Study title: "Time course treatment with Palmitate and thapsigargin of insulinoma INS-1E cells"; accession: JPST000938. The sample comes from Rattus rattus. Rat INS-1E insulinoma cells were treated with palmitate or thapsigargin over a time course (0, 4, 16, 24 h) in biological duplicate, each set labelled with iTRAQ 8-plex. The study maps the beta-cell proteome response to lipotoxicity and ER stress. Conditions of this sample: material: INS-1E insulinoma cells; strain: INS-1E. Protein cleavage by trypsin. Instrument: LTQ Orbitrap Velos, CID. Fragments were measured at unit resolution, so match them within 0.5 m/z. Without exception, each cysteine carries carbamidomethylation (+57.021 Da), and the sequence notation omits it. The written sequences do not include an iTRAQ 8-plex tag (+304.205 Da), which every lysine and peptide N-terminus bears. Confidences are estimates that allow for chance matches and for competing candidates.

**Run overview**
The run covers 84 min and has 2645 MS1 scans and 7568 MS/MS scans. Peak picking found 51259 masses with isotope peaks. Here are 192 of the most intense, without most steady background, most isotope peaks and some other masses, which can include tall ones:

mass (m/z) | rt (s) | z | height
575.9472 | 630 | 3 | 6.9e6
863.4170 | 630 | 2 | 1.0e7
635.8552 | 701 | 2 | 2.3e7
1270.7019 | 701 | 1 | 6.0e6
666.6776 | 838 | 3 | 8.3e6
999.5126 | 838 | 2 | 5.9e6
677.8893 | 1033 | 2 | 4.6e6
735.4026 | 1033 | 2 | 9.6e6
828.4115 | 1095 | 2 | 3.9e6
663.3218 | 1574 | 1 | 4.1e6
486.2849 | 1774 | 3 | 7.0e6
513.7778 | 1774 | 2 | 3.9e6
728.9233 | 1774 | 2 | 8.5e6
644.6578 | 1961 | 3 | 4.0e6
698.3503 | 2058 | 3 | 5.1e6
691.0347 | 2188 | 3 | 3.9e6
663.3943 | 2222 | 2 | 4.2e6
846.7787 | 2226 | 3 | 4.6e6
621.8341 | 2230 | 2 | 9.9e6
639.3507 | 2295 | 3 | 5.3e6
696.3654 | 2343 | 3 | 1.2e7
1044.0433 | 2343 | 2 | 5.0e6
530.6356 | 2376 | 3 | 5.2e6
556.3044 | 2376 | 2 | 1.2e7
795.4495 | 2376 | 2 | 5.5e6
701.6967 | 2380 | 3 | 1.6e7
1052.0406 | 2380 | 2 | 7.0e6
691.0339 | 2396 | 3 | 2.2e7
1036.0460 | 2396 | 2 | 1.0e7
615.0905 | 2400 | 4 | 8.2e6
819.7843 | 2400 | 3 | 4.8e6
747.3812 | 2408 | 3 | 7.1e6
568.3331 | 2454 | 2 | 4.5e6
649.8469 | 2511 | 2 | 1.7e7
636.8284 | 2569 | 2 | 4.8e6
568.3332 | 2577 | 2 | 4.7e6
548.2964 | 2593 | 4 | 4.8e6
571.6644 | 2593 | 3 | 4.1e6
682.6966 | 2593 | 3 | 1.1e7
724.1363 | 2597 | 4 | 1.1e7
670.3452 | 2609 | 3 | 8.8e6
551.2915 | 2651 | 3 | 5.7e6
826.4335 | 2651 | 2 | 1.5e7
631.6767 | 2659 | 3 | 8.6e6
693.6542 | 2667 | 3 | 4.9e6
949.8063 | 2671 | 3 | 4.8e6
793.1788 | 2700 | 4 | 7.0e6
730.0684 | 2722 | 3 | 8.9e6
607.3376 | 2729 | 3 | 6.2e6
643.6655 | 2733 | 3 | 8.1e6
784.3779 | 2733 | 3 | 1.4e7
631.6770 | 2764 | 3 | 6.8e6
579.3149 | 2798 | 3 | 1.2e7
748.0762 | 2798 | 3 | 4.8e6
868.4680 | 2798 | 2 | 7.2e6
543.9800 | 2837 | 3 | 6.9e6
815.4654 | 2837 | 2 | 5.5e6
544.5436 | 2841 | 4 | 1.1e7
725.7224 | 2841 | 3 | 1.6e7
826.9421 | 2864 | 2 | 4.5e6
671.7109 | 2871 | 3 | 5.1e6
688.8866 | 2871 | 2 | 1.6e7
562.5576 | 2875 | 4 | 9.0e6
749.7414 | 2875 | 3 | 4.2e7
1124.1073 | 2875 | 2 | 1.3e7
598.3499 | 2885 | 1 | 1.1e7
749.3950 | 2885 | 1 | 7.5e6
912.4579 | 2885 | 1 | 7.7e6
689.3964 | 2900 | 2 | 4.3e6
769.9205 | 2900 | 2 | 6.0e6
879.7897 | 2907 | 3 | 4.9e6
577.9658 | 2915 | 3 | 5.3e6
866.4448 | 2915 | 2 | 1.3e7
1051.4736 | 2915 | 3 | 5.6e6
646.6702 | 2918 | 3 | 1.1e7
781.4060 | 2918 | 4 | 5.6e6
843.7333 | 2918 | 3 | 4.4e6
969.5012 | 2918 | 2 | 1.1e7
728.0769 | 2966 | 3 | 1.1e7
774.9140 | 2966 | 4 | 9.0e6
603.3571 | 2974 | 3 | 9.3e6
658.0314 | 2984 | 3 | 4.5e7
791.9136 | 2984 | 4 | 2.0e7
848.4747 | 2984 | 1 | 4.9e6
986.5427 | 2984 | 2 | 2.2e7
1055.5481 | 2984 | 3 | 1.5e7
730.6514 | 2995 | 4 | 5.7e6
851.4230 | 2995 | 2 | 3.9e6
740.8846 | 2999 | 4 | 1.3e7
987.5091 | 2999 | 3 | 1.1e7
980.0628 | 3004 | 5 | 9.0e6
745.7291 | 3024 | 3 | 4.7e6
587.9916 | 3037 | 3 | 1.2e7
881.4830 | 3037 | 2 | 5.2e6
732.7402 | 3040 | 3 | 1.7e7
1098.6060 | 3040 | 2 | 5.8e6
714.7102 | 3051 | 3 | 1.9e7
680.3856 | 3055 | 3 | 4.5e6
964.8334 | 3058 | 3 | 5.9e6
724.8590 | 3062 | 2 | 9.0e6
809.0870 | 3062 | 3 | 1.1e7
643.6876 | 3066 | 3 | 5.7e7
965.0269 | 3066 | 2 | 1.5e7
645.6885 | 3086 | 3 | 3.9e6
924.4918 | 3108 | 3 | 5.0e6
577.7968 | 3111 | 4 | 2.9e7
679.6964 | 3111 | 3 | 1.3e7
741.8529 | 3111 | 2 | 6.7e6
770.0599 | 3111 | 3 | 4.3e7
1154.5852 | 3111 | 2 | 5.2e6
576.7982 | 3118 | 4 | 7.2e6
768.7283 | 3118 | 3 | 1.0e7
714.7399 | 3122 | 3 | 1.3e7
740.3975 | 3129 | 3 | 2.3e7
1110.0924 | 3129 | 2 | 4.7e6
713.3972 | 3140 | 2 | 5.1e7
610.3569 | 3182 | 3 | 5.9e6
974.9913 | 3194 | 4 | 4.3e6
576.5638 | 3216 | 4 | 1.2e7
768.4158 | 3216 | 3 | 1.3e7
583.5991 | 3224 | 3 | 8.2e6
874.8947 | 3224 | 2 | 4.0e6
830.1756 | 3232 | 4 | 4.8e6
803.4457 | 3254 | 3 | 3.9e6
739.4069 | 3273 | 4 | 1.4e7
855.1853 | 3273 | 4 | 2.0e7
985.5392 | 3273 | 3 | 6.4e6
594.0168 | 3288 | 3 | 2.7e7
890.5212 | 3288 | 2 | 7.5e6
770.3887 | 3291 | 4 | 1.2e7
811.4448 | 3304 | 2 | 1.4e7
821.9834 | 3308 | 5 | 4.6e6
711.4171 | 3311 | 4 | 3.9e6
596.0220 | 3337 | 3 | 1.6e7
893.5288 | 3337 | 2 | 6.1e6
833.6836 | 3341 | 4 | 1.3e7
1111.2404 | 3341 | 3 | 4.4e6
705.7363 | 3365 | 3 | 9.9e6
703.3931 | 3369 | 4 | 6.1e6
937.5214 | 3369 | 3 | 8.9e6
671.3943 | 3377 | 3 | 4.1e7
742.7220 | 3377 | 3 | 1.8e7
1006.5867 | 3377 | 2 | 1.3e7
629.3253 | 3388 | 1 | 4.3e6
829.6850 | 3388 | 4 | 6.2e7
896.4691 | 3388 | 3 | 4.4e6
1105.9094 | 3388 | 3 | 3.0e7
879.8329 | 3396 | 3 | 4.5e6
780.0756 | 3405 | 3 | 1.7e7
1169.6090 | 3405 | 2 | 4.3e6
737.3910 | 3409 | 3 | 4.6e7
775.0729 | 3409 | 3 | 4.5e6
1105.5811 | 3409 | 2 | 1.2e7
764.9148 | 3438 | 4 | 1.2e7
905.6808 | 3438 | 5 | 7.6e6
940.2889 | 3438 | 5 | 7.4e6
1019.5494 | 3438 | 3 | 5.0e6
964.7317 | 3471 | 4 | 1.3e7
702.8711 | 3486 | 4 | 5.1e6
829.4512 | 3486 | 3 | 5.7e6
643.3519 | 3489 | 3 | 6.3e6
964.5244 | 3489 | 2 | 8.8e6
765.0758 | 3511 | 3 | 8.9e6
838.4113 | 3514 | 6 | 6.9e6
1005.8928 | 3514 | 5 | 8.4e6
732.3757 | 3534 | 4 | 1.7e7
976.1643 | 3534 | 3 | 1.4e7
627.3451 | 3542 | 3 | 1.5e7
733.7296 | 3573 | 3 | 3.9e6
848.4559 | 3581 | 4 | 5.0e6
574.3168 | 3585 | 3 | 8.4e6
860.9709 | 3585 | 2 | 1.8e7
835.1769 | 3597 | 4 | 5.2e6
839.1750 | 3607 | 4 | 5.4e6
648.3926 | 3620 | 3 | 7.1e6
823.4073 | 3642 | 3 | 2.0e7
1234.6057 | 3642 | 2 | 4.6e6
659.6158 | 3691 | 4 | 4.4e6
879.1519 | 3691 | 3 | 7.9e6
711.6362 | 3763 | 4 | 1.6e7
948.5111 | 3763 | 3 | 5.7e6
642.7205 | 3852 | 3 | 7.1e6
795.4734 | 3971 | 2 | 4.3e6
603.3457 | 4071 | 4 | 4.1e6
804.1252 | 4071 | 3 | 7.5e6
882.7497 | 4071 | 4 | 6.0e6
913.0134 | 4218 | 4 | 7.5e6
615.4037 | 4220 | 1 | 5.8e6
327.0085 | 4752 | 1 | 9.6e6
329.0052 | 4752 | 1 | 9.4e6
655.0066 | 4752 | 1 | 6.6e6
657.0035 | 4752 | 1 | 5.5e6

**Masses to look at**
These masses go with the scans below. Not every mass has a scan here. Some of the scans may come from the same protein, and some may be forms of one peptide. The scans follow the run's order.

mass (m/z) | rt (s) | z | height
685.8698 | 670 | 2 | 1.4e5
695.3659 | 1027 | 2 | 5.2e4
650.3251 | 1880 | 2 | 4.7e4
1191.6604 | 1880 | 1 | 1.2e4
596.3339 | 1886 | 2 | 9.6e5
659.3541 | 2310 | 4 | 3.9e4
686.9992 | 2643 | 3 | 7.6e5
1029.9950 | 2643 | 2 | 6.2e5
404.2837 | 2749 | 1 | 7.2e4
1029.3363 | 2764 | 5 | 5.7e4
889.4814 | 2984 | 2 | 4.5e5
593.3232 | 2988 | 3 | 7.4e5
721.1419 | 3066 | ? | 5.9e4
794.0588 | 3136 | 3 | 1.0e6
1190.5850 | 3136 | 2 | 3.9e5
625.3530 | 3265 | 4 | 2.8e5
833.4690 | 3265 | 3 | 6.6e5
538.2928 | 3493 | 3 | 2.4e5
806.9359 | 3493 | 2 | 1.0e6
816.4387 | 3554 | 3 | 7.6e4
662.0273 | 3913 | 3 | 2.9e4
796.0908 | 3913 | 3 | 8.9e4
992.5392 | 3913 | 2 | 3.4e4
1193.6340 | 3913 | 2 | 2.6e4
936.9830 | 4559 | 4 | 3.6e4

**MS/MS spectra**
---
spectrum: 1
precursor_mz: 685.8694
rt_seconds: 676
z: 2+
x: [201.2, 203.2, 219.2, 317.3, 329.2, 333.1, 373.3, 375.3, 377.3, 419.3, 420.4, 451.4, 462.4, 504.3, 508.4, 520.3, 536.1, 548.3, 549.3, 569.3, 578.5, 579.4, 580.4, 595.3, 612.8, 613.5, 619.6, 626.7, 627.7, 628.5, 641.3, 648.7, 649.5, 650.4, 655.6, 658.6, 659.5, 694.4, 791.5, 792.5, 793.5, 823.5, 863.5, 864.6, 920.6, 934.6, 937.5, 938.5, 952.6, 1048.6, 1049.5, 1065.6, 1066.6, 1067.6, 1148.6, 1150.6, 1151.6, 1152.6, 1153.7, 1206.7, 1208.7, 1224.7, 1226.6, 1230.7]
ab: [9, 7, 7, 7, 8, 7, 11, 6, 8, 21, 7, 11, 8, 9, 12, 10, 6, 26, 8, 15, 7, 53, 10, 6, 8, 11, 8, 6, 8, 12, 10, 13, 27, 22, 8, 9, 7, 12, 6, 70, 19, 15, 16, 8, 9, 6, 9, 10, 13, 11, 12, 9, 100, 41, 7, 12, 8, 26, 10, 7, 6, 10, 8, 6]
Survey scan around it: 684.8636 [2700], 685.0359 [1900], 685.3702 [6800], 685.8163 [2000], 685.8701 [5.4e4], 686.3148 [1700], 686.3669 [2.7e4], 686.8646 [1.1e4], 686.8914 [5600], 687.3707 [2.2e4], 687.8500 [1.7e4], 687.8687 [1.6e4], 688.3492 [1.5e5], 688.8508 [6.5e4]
Peak annotations: 419.3 is b1; 420.4 is b1 isotope; 451.4 is y1; 508.4 is y2; 520.3 is a2; 548.3 is b2; 549.3 is b2 isotope; 579.4 is y3; 580.4 is y3 isotope; 649.5 is a3; 694.4 is y4; 792.5 is b4; 793.5 is b4 isotope; 823.5 is y5; 863.5 is b5; 864.6 is b5 isotope; 920.6 is b6; 934.6 is y6-H2O; 952.6 is y6
Proposed sequence: NEEDAGK
Conf.: 99%
Protein: Heterogeneous nuclear ribonucleoprotein A/B (Hnrnpab, A6HE59, Rattus norvegicus)

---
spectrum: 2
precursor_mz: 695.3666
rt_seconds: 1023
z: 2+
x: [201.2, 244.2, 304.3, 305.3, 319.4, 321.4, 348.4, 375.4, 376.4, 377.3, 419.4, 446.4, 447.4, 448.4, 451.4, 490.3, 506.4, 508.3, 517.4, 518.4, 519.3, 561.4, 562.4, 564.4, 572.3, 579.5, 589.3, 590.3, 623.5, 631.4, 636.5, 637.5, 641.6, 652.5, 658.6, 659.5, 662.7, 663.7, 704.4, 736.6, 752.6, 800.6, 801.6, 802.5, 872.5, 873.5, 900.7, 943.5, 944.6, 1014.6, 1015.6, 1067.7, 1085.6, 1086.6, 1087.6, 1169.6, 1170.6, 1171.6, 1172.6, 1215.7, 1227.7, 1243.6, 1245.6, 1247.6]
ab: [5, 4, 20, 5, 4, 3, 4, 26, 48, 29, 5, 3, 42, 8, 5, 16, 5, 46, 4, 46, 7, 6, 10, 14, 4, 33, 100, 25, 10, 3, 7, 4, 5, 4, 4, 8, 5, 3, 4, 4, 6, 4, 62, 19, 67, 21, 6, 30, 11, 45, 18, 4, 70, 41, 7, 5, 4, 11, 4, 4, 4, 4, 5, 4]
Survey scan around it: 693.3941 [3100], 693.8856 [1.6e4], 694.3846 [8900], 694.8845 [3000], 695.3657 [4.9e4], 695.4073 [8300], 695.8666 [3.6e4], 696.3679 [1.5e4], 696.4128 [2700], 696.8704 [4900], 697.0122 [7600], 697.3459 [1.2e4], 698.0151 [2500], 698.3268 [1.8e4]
Peak annotations: 304.3 is y2; 348.4 is a1; 376.4 is b1; 419.4 is a2; 447.4 is b2; 448.4 is b2 isotope; 490.3 is y4; 518.4 is b3; 519.3 is b3 isotope; 572.3 is y5-NH3; 589.3 is y5; 590.3 is y5 isotope; 658.6 is a5; 704.4 is y6; 801.6 is b6; 802.5 is b6 isotope; 872.5 is y8; 873.5 is y8 isotope; 900.7 is b7; 943.5 is y9; 944.6 is y9 isotope; 1014.6 is y10; 1015.6 is y10 isotope; 1215.7 is b10
Proposed sequence: AAAPADVGEER
Conf.: 99%
Protein: RNA methyltransferase (Mepce, G3V656, Rattus norvegicus)

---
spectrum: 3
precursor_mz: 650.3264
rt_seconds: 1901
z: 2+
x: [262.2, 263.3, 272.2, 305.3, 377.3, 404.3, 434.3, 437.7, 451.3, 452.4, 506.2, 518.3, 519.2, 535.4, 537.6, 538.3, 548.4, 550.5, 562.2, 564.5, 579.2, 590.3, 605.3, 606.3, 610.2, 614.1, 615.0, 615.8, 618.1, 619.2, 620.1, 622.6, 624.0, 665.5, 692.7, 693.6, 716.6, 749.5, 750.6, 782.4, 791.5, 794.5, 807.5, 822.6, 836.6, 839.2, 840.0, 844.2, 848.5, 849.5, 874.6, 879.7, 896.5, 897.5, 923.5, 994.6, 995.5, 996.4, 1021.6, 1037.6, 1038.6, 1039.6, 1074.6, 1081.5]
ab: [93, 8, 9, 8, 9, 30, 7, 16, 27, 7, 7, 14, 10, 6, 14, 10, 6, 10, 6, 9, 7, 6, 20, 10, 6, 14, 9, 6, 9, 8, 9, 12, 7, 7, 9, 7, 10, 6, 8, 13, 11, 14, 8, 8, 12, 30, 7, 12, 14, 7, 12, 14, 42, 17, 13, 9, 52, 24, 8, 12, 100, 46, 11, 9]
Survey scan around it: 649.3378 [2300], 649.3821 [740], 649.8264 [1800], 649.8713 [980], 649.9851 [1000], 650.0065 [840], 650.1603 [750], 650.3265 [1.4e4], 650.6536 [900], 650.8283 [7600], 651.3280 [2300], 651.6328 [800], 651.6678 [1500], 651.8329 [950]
Peak annotations: 262.2 is y2; 377.3 is y3; 404.3 is b1; 506.2 is y4; 518.3 is b2; 665.5 is b3; 782.4 is y6; 794.5 is b4; 896.5 is y7; 897.5 is y7 isotope; 923.5 is b5; 1021.6 is b6-NH3; 1038.6 is b6; 1039.6 is b6 isotope
Proposed sequence: VNFEEDSR
Conf.: 99%
Protein: Protein transport protein Sec31A (Sec31a, Q9Z2Q1, Rattus norvegicus)

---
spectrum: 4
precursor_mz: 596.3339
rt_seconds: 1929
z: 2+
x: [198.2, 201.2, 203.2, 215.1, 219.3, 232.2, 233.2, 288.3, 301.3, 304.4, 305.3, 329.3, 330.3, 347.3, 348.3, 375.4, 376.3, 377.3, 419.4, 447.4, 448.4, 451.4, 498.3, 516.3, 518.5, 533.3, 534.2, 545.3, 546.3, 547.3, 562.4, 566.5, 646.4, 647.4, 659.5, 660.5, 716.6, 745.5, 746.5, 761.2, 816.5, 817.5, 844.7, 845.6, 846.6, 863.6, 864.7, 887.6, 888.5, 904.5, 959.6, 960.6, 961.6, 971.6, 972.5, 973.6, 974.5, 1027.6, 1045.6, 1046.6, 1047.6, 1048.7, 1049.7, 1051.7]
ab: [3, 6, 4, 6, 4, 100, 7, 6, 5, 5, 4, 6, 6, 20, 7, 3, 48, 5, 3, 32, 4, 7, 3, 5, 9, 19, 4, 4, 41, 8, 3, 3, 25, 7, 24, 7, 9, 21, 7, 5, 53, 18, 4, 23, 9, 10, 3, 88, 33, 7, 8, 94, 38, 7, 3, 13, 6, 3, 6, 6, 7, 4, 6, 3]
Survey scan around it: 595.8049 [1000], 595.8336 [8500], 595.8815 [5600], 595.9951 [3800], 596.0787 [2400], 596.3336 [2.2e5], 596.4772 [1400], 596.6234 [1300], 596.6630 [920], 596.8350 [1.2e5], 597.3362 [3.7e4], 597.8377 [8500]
Peak annotations: 215.1 is y2-NH3; 232.2 is y2; 329.3 is y3-H2O; 330.3 is y3-NH3; 347.3 is y3; 376.3 is b1; 377.3 is b1 isotope; 419.4 is a2; 447.4 is b2; 448.4 is b2 isotope; 516.3 is y5-NH3; 518.5 is a3; 533.3 is y5; 534.2 is y5 isotope; 546.3 is b3; 547.3 is b3 isotope; 646.4 is y6; 647.4 is y6 isotope; 659.5 is b4; 660.5 is b4 isotope; 716.6 is b5; 745.5 is y7; 746.5 is y7 isotope; 816.5 is y8; 817.5 is y8 isotope; 845.6 is b6; 846.6 is b6 isotope; 960.6 is b7; 961.6 is b7 isotope
Proposed sequence: AAVLGEN[+0.9840]GR
Conf.: 99%
Protein: RALY heterogeneous nuclear ribonucleoprotein (Raly, E9PTI6, Rattus norvegicus)

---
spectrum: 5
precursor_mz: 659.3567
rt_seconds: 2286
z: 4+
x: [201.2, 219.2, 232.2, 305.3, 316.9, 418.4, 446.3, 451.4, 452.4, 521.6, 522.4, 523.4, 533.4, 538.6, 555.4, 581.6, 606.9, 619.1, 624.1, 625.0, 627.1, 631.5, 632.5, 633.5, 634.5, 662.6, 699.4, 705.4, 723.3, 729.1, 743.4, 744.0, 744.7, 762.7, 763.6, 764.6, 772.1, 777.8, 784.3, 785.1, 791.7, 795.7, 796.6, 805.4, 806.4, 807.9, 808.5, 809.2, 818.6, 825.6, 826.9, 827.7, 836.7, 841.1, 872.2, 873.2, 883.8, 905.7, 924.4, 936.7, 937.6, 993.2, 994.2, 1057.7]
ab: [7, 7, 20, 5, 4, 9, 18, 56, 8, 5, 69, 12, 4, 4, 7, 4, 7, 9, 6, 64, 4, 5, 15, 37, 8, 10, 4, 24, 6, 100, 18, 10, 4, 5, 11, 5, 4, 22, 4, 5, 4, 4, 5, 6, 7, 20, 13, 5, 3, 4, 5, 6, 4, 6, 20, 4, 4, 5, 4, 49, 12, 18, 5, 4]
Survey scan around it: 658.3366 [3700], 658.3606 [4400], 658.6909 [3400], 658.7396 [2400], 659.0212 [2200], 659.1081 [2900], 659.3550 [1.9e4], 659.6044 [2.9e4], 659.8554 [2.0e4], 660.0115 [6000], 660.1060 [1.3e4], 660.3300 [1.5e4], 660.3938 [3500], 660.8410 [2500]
Peak annotations: 418.4 is b1; 451.4 is y1; 452.4 is y1 isotope; 522.4 is y2; 523.4 is y2 isotope; 533.4 is b2; 632.5 is y3-H2O; 633.5 is y3-NH3; 634.5 is y3-NH3 isotope; 743.4 is b7++; 763.6 is y4; 764.6 is y4 isotope; 791.7 is y8++; 807.9 is b8++; 872.2 is b9++; 924.4 is b5; 936.7 is b10++; 993.2 is b11++
Proposed sequence: IDDM[+15.9949]EEKEQELQAK
Conf.: 99%
Protein: Sarcolemmal membrane-associated protein (Slmap, P0C219, Rattus norvegicus)

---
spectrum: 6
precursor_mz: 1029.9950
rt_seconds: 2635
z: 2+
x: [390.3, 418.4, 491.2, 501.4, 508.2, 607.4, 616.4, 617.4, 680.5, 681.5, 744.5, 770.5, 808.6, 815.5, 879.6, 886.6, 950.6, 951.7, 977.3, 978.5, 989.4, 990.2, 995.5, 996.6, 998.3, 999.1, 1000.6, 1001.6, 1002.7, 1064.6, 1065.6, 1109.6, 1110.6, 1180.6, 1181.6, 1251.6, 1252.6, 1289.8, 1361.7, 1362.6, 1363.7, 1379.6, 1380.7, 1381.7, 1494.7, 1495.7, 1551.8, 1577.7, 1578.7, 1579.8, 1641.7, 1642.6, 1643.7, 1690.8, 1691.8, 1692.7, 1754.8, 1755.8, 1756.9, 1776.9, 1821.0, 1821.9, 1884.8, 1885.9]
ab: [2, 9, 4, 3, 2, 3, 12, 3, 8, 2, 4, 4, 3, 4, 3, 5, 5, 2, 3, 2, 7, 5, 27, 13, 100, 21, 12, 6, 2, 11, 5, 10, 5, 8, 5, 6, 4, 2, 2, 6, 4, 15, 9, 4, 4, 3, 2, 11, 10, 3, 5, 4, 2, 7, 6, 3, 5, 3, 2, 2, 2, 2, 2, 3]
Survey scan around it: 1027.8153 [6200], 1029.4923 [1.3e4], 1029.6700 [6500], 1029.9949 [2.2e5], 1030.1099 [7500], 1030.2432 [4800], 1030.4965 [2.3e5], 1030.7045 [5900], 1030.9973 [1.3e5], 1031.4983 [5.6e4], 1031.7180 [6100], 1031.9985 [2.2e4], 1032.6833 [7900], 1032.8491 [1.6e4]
Peak annotations: 390.3 is a1; 418.4 is b1; 491.2 is y3-NH3; 508.2 is y3; 607.4 is y4; 680.5 is b3; 681.5 is b3 isotope; 770.5 is y5; 808.6 is b4; 879.6 is b5; 950.6 is b6; 951.7 is b6 isotope; 995.5 is y7; 996.6 is y7 isotope; 1064.6 is b7; 1065.6 is b7 isotope; 1109.6 is y8; 1110.6 is y8 isotope; 1180.6 is y9; 1181.6 is y9 isotope; 1251.6 is y10; 1252.6 is y10 isotope; 1289.8 is b9; 1361.7 is y11-H2O; 1362.6 is y11-NH3; 1363.7 is y11-NH3 isotope; 1379.6 is y11; 1380.7 is y11 isotope; 1494.7 is y12; 1495.7 is y12 isotope; 1551.8 is b11; 1641.7 is y13; 1642.6 is y13 isotope
Proposed sequence: IM[+15.9949]DQAANPQYVW[+31.9898]DR
Conf.: 90%
Protein: Cytoplasmic linker associated protein 1 (Clasp1, F1LNQ9, Rattus norvegicus)

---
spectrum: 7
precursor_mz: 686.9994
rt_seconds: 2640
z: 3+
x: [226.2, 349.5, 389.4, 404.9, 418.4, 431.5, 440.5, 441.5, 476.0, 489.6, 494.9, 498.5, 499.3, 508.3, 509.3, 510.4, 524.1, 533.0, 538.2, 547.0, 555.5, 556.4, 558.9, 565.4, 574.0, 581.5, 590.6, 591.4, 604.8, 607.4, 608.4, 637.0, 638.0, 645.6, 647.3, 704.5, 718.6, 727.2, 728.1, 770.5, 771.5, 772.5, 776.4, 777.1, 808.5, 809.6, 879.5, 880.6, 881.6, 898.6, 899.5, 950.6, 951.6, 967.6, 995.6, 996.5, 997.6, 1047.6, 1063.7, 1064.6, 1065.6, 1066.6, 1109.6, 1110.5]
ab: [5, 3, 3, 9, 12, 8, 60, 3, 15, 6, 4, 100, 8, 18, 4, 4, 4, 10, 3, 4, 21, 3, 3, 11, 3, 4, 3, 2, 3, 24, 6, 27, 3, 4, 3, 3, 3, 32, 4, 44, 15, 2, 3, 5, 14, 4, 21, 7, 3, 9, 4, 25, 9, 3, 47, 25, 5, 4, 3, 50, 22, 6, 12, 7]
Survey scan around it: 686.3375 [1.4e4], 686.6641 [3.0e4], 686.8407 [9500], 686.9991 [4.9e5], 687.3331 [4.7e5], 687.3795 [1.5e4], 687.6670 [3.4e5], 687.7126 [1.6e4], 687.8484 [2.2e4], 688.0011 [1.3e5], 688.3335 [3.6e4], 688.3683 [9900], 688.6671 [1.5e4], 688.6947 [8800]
Same neutral mass as scan 6, in a different charge state and at about the same time. Recurring here: scan 6's b5, b6, b7, y3, y4, y5, y7 and y8.
Peak annotations: 404.9 is b4++; 418.4 is b1; 440.5 is b5++; 476.0 is b6++; 498.5 is y7++; 508.3 is y3; 509.3 is y3 isotope; 533.0 is b7++; 555.5 is y8++; 565.4 is b2; 581.5 is b8++; 607.4 is y4; 608.4 is y4 isotope; 645.6 is b9++; 727.2 is b10++; 770.5 is y5; 771.5 is y5 isotope; 808.5 is b4; 809.6 is b4 isotope; 879.5 is b5; 880.6 is b5 isotope; 898.6 is y6; 899.5 is y6 isotope; 950.6 is b6; 951.6 is b6 isotope; 995.6 is y7; 996.5 is y7 isotope; 1047.6 is b7-NH3; 1064.6 is b7; 1065.6 is b7 isotope; 1109.6 is y8; 1110.5 is y8 isotope
Proposed sequence: IM[+15.9949]DQAANPQYVW[+31.9898]DR
Conf.: 85%
Lower-ranked matches: anything else, 15%
Protein: Cytoplasmic linker associated protein 1 (Clasp1, F1LNQ9, Rattus norvegicus)

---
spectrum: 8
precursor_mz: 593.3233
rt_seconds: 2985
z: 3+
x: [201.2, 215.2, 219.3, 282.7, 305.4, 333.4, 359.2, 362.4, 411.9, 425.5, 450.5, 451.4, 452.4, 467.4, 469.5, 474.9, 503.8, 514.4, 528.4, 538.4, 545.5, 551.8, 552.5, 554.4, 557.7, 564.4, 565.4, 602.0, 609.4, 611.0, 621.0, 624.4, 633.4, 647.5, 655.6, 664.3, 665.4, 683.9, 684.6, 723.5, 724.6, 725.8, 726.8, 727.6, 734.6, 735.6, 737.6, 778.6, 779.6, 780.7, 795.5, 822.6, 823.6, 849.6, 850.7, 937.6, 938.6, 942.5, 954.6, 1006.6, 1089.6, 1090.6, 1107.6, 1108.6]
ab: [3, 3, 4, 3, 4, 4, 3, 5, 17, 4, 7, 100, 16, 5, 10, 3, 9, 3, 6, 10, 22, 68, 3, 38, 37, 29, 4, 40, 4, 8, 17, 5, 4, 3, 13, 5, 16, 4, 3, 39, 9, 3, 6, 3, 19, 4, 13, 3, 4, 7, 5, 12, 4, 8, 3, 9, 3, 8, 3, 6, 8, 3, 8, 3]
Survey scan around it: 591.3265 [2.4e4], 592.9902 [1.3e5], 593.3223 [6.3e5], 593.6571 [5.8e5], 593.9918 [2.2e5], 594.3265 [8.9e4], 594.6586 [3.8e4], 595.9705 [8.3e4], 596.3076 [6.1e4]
Peak annotations: 451.4 is y1; 452.4 is y1 isotope; 528.4 is b6++; 538.4 is y2; 609.4 is y3; 621.0 is b8++; 655.6 is b9-H2O++; 723.5 is y4; 724.6 is y4 isotope; 795.5 is b4; 942.5 is b5
Proposed sequence: DLDM[+15.9949]FINASK
Conf.: 99%
Protein: Attractin (Atrn, Q99J86, Rattus norvegicus)

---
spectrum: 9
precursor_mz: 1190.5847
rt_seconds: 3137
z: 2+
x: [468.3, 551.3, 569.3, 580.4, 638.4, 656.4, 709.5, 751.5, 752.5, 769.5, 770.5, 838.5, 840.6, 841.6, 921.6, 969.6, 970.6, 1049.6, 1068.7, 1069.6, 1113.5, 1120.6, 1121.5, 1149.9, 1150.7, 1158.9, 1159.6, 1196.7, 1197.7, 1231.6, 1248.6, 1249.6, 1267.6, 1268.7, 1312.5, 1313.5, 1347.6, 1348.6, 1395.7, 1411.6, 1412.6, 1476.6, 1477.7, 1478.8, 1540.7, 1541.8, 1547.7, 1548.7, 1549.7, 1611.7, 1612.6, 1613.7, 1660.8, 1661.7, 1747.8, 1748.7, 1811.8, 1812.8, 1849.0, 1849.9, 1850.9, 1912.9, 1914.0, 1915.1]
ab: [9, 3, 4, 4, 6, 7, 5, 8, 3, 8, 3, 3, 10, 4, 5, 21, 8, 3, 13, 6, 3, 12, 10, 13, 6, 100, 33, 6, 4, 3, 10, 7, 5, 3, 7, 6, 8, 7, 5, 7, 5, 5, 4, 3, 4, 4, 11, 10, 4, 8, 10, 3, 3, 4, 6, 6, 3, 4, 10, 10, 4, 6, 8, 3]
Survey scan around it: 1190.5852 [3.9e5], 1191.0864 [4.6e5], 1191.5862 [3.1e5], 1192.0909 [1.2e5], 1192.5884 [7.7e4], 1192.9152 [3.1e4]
Peak annotations: 468.3 is b1; 551.3 is b2-H2O; 569.3 is b2; 580.4 is y4; 638.4 is b3-H2O; 656.4 is b3; 709.5 is y5; 751.5 is b4-H2O; 752.5 is b4-H2O isotope; 769.5 is b4; 770.5 is b4 isotope; 838.5 is y6; 840.6 is b5; 841.6 is b5 isotope; 969.6 is b6; 970.6 is b6 isotope; 1068.7 is b7; 1069.6 is b7 isotope; 1113.5 is y8; 1196.7 is b8; 1197.7 is b8 isotope; 1267.6 is b9; 1268.7 is b9 isotope; 1312.5 is y10; 1313.5 is y10 isotope; 1395.7 is b10; 1411.6 is y11; 1412.6 is y11 isotope; 1540.7 is y12; 1541.8 is y12 isotope; 1611.7 is y13; 1612.6 is y13 isotope; 1811.8 is y15
Proposed sequence: YTSIAEVQAQM[+15.9949]EEEYLR
Conf.: 99%
Protein: Striatin-interacting protein 1 (Strip1, G3V8E2, Rattus norvegicus)

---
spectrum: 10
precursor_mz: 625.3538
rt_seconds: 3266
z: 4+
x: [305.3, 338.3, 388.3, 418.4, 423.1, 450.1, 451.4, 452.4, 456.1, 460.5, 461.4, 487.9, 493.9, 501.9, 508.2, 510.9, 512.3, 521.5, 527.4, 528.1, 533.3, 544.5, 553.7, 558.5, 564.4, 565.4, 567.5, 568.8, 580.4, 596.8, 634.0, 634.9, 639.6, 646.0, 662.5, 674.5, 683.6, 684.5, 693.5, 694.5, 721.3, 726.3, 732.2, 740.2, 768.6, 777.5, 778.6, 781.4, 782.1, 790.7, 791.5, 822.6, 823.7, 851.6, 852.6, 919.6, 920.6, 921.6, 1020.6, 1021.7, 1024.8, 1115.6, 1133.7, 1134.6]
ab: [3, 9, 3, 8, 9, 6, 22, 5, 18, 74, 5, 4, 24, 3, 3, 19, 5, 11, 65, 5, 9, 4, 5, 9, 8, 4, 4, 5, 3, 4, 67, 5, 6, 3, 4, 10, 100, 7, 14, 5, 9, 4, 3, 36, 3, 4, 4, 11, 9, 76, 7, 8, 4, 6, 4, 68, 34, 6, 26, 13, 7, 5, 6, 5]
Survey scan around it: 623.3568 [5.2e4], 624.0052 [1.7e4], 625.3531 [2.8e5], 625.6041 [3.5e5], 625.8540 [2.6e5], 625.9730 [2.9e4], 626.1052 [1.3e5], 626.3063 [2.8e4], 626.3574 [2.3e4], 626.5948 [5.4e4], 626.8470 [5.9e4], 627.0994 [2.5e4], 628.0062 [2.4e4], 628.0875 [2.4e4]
Peak annotations: 338.3 is y2; 418.4 is b1; 451.4 is y3; 452.4 is y3 isotope; 460.5 is y7++; 510.9 is y8++; 533.3 is b2; 558.5 is y9-H2O++; 564.4 is y4; 565.4 is y4 isotope; 567.5 is y9++; 634.0 is b6++; 662.5 is b3; 683.6 is b7++; 693.5 is y5; 694.5 is y5 isotope; 740.2 is b8++; 777.5 is b4; 790.7 is b9++; 822.6 is y6; 823.7 is y6 isotope; 919.6 is y7; 920.6 is y7 isotope; 1020.6 is y8; 1021.7 is y8 isotope; 1024.8 is b13++; 1133.7 is y9; 1134.6 is y9 isotope
Proposed sequence: LDEDGKVLTPEELLYR
Conf.: 99%
Protein: Small G protein signaling modulator 3 (Sgsm3, Q6P6R7, Rattus norvegicus)

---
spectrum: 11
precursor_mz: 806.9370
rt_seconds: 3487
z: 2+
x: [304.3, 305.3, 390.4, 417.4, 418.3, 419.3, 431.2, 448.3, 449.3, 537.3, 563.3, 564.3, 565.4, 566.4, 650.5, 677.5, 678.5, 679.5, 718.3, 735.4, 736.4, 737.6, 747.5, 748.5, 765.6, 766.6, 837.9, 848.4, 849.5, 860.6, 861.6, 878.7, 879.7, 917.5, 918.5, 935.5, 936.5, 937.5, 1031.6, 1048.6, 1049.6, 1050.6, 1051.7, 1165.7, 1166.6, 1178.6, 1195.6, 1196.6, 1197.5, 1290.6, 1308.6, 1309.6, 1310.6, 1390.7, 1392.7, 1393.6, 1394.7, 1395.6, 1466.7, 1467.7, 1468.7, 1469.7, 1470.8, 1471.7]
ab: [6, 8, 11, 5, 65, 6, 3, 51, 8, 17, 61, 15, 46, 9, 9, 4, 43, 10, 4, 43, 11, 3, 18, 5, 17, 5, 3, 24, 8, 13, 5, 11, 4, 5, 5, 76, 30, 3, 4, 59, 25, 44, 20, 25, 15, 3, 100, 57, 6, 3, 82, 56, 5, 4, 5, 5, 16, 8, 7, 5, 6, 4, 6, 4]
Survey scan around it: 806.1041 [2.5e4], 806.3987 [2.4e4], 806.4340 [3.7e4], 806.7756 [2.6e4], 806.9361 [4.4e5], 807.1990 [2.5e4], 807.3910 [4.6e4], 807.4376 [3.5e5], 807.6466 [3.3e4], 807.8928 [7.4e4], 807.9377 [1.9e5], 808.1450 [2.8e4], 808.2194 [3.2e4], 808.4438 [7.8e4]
Peak annotations: 390.4 is a1; 418.3 is b1; 419.3 is b1 isotope; 431.2 is y3-NH3; 448.3 is y3; 449.3 is y3 isotope; 537.3 is a2; 563.3 is y4; 564.3 is y4 isotope; 565.4 is b2; 566.4 is b2 isotope; 650.5 is a3; 678.5 is b3; 679.5 is b3 isotope; 718.3 is y6-NH3; 735.4 is y6; 736.4 is y6 isotope; 747.5 is b4-H2O; 765.6 is b4; 766.6 is b4 isotope; 848.4 is y7; 849.5 is y7 isotope; 860.6 is b5-H2O; 878.7 is b5; 879.7 is b5 isotope; 917.5 is y8-H2O; 935.5 is y8; 936.5 is y8 isotope; 1031.6 is y9-NH3; 1048.6 is y9; 1049.6 is y9 isotope; 1050.6 is b7; 1051.7 is b7 isotope; 1165.7 is b8; 1166.6 is b8 isotope; 1178.6 is y10-NH3; 1195.6 is y10; 1196.6 is y10 isotope
Proposed sequence: LFLSIGDDCLR
Conf.: 99%
Protein: Nucleolar protein 11 (Nol11, A0A0G2K1A9, Rattus norvegicus)

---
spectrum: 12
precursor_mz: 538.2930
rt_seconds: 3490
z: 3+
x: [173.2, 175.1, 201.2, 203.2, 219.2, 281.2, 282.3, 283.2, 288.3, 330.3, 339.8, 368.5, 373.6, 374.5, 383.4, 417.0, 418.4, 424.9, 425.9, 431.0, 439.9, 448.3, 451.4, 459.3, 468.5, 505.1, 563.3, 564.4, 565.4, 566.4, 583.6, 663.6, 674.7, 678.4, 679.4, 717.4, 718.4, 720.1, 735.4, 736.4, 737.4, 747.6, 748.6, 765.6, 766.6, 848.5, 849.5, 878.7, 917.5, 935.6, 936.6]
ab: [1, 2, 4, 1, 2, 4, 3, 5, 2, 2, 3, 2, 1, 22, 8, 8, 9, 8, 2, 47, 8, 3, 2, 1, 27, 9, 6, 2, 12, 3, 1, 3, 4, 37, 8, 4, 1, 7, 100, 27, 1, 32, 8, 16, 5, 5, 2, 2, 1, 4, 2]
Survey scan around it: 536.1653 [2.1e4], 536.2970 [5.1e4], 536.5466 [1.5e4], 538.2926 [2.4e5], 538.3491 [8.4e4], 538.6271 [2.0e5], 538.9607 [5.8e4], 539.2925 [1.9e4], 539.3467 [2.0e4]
The same neutral mass as scan 11, at another charge and at about the same time. The peaks in common include that scan's b2, b4, b5, y3, y4, y6, y7 and y8.
Peak annotations: 288.3 is y2; 368.5 is y6++; 418.4 is b1; 424.9 is y7++; 431.0 is b5-H2O++; 439.9 is b5++; 448.3 is y3; 468.5 is y8++ or b6++; 563.3 is y4; 564.4 is y4 isotope; 565.4 is b2; 566.4 is b2 isotope; 663.6 is b9++; 678.4 is y5; 679.4 is y5 isotope; 717.4 is y6-H2O; 718.4 is y6-H2O isotope; 720.1 is b10++; 735.4 is y6; 736.4 is y6 isotope; 747.6 is b4-H2O; 748.6 is b4-H2O isotope; 765.6 is b4; 766.6 is b4 isotope; 848.5 is y7; 849.5 is y7 isotope; 878.7 is b5; 935.6 is y8; 936.6 is y8 isotope
Proposed sequence: LFLSIGDDCLR
Conf.: 99%
Protein: Nucleolar protein 11 (Nol11, A0A0G2K1A9, Rattus norvegicus)

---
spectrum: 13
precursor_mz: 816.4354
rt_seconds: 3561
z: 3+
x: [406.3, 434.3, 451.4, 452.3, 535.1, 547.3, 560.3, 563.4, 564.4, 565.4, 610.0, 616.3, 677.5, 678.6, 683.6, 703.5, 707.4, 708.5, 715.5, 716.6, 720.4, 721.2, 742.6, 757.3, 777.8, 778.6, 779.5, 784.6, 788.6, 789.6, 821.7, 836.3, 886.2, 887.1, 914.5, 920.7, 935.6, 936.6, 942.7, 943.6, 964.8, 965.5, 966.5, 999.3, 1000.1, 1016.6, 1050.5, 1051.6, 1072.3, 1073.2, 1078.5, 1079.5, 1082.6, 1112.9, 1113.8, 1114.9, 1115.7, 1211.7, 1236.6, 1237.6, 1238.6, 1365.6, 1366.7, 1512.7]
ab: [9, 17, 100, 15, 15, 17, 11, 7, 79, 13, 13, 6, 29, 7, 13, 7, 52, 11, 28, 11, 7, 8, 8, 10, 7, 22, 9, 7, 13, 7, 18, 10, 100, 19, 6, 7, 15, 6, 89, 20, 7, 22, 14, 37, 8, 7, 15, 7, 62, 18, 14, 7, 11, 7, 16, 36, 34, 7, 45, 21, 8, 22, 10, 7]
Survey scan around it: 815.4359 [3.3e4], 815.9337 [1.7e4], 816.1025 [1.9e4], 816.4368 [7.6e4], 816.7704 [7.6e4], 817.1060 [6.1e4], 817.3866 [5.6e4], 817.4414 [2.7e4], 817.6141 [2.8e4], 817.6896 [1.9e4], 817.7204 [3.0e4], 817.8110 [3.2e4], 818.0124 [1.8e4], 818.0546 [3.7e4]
Peak annotations: 406.3 is a1; 434.3 is b1; 451.4 is y1; 452.3 is y1 isotope; 547.3 is b2; 560.3 is b7-H2O++; 564.4 is y2; 565.4 is y2 isotope; 610.0 is b8-H2O++; 677.5 is y3; 678.6 is y3 isotope; 683.6 is b9++; 707.4 is b3; 708.5 is b3 isotope; 757.3 is b10++; 788.6 is y4-H2O; 821.7 is y11++ or b11++; 886.2 is b12++; 935.6 is y5; 936.6 is y5 isotope; 942.7 is b13++; 999.3 is b14++; 1050.5 is b6; 1051.6 is b6 isotope; 1082.6 is y6; 1211.7 is y7; 1236.6 is b8; 1237.6 is b8 isotope; 1365.6 is b9; 1366.7 is b9 isotope; 1512.7 is b10
Proposed sequence: EICVPM[+15.9949]SVEFEELLK
Conf.: 95%
Lower-ranked matches: EICVP[+15.9949]MSVEFEELLK, 5%
Too few site-determining ions to place the modification firmly.
Protein: Splicing factor 3a, subunit 3 (Sf3a3, Q4KLI7, Rattus norvegicus)

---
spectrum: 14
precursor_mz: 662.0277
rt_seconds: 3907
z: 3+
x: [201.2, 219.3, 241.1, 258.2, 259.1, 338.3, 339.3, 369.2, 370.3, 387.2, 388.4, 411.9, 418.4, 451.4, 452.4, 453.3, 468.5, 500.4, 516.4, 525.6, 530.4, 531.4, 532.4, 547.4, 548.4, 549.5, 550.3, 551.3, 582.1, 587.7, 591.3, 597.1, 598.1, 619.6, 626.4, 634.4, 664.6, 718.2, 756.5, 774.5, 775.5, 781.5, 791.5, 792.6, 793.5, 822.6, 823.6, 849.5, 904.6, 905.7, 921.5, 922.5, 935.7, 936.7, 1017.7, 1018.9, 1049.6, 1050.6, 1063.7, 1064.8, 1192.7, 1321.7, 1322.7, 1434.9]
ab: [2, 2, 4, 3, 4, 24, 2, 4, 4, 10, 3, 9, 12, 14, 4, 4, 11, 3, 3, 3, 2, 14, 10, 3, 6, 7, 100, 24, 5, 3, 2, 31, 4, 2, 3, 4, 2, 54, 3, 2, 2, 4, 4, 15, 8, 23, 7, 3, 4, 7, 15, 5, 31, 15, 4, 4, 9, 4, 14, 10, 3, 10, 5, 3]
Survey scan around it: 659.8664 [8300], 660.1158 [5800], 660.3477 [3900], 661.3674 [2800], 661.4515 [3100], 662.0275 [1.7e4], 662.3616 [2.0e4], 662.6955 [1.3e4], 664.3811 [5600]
Peak annotations: 338.3 is y2; 411.9 is b4++; 418.4 is b1; 468.5 is b5++; 516.4 is y8-H2O++; 531.4 is b2; 550.3 is y4; 551.3 is y4 isotope; 597.1 is b7++; 718.2 is b9++; 774.5 is y6-H2O; 792.6 is y6; 793.5 is y6 isotope; 822.6 is b4; 823.6 is b4 isotope; 905.7 is b12++; 921.5 is y7; 922.5 is y7 isotope; 935.7 is b5; 936.7 is b5 isotope; 1049.6 is y8; 1050.6 is y8 isotope; 1063.7 is b6; 1064.8 is b6 isotope; 1192.7 is b7; 1321.7 is b8; 1322.7 is b8 isotope; 1434.9 is b9
Proposed sequence: LLQYIQEEIPDYR
Conf.: 99%
Protein: Phosphoribosyl pyrophosphate synthase-associated protein 2 (Prpsap2, O08618, Rattus norvegicus)

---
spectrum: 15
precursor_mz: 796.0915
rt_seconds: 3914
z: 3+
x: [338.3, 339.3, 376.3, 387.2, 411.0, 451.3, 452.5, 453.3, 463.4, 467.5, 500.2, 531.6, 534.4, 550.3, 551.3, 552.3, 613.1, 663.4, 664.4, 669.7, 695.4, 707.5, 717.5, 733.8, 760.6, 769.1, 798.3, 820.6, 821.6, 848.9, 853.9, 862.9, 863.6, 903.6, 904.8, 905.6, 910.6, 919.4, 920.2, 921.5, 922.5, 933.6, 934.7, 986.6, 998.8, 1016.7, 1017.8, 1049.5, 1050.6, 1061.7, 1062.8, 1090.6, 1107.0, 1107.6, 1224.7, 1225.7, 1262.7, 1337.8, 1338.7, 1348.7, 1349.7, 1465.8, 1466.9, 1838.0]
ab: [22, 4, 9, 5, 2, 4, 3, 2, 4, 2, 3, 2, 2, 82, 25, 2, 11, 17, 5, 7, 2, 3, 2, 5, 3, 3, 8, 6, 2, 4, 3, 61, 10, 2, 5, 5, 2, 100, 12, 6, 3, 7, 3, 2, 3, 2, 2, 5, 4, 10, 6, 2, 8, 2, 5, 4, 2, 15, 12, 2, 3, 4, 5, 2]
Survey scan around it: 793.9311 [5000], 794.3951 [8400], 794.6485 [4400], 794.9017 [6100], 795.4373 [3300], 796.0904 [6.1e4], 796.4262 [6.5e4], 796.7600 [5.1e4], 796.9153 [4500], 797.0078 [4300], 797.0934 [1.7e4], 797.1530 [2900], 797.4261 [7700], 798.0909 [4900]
Against scan 14, this peptide measures about 402.19 Da heavier. The two peak together, so the shorter may have broken off the longer in the ion source. Shared peaks include that scan's y2, y4, y7 and y8. Shifted by that mass, divided by the ion's charge: that scan's b1 to 820.6 (b5 here), b2 to 933.6 (b6 here), b4 to 1224.7 (b8 here), b4++ to 613.1 (b8++ here), b5 to 1337.8 (b9 here).
Peak annotations: 338.3 is y2; 376.3 is b1; 453.3 is y3; 463.4 is b2; 550.3 is y4; 551.3 is y4 isotope; 613.1 is b8++; 663.4 is y5; 664.4 is y5 isotope; 669.7 is b9++; 707.5 is b4; 798.3 is b11++; 820.6 is b5; 821.6 is b5 isotope; 862.9 is b12++; 919.4 is b13++; 921.5 is y7; 922.5 is y7 isotope; 933.6 is b6; 934.7 is b6 isotope; 1049.5 is y8; 1050.6 is y8 isotope; 1061.7 is b7; 1062.8 is b7 isotope; 1107.0 is b16++; 1224.7 is b8; 1225.7 is b8 isotope; 1337.8 is b9; 1338.7 is b9 isotope; 1465.8 is b10
Proposed sequence: ASPFLLQYIQEEIPDYR
Conf.: 99%
Protein: Phosphoribosyl pyrophosphate synthase-associated protein 2 (Prpsap2, O08618, Rattus norvegicus)

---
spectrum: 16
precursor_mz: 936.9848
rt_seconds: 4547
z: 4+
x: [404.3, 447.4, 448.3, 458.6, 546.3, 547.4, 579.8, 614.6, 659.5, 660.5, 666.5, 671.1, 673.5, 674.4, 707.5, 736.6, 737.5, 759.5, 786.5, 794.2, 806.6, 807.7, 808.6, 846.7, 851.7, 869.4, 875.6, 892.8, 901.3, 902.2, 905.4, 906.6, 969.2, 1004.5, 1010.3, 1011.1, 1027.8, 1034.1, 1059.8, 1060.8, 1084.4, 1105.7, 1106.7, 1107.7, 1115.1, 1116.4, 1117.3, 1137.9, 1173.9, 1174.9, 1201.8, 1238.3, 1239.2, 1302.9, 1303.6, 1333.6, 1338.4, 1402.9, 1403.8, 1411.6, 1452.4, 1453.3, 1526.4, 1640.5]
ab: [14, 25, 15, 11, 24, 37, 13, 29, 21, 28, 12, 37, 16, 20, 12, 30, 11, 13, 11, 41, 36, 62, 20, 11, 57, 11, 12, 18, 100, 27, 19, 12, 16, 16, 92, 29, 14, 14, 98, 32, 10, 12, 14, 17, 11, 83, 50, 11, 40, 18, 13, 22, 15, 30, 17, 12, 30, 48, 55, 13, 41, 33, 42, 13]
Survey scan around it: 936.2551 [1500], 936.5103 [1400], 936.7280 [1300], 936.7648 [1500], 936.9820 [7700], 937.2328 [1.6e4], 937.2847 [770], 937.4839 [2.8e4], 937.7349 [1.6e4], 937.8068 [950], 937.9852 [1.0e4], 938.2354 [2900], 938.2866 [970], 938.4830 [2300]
Peak annotations: none made
Proposed sequence: no peptide assigned

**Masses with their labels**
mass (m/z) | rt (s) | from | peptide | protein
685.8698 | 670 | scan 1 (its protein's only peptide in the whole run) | NEEDAGK | Hnrnpab (rests on one peptide)
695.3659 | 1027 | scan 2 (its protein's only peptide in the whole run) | AAAPADVGEER | Mepce (rests on one peptide)
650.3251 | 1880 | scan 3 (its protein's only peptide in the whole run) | VNFEEDSR | Sec31a (rests on one peptide)
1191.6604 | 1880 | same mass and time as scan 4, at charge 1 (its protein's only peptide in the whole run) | AAVLGEN[+0.9840]GR | Raly (rests on one peptide)
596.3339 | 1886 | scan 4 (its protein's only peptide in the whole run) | AAVLGEN[+0.9840]GR | Raly (rests on one peptide)
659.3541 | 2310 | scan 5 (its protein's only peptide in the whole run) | IDDM[+15.9949]EEKEQELQAK | Slmap (rests on one peptide)
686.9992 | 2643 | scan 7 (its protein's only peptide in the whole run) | IM[+15.9949]DQAANPQYVW[+31.9898]DR | Clasp1 (rests on one peptide)
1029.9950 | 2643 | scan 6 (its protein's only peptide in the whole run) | IM[+15.9949]DQAANPQYVW[+31.9898]DR | Clasp1 (rests on one peptide)
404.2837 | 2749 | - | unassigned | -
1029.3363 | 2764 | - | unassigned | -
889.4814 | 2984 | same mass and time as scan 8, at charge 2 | DLDM[+15.9949]FINASK | Atrn
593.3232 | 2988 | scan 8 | DLDM[+15.9949]FINASK | Atrn
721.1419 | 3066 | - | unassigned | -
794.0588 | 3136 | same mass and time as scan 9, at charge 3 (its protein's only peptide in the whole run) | YTSIAEVQAQM[+15.9949]EEEYLR | Strip1 (rests on one peptide)
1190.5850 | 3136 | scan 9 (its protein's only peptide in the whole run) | YTSIAEVQAQM[+15.9949]EEEYLR | Strip1 (rests on one peptide)
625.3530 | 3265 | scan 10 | LDEDGKVLTPEELLYR | Sgsm3
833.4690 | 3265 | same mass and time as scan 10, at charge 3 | LDEDGKVLTPEELLYR | Sgsm3
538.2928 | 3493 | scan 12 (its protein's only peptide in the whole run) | LFLSIGDDCLR | Nol11 (rests on one peptide)
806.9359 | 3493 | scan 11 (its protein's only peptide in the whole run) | LFLSIGDDCLR | Nol11 (rests on one peptide)
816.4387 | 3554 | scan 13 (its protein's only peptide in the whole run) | EICVPM[+15.9949]SVEFEELLK (site uncertain) | Sf3a3 (rests on one peptide)
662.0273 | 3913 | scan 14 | LLQYIQEEIPDYR | Prpsap2
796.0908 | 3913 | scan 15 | ASPFLLQYIQEEIPDYR | Prpsap2
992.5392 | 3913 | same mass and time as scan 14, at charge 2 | LLQYIQEEIPDYR | Prpsap2
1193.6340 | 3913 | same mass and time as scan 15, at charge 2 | ASPFLLQYIQEEIPDYR | Prpsap2
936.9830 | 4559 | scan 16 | unassigned | -

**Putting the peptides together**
- Scans 14 and 15: 2 peptides of Phosphoribosyl pyrophosphate synthase-associated protein 2 (Prpsap2, O08618, Rattus norvegicus). These scans cover residues 165-181 of its 369 residues.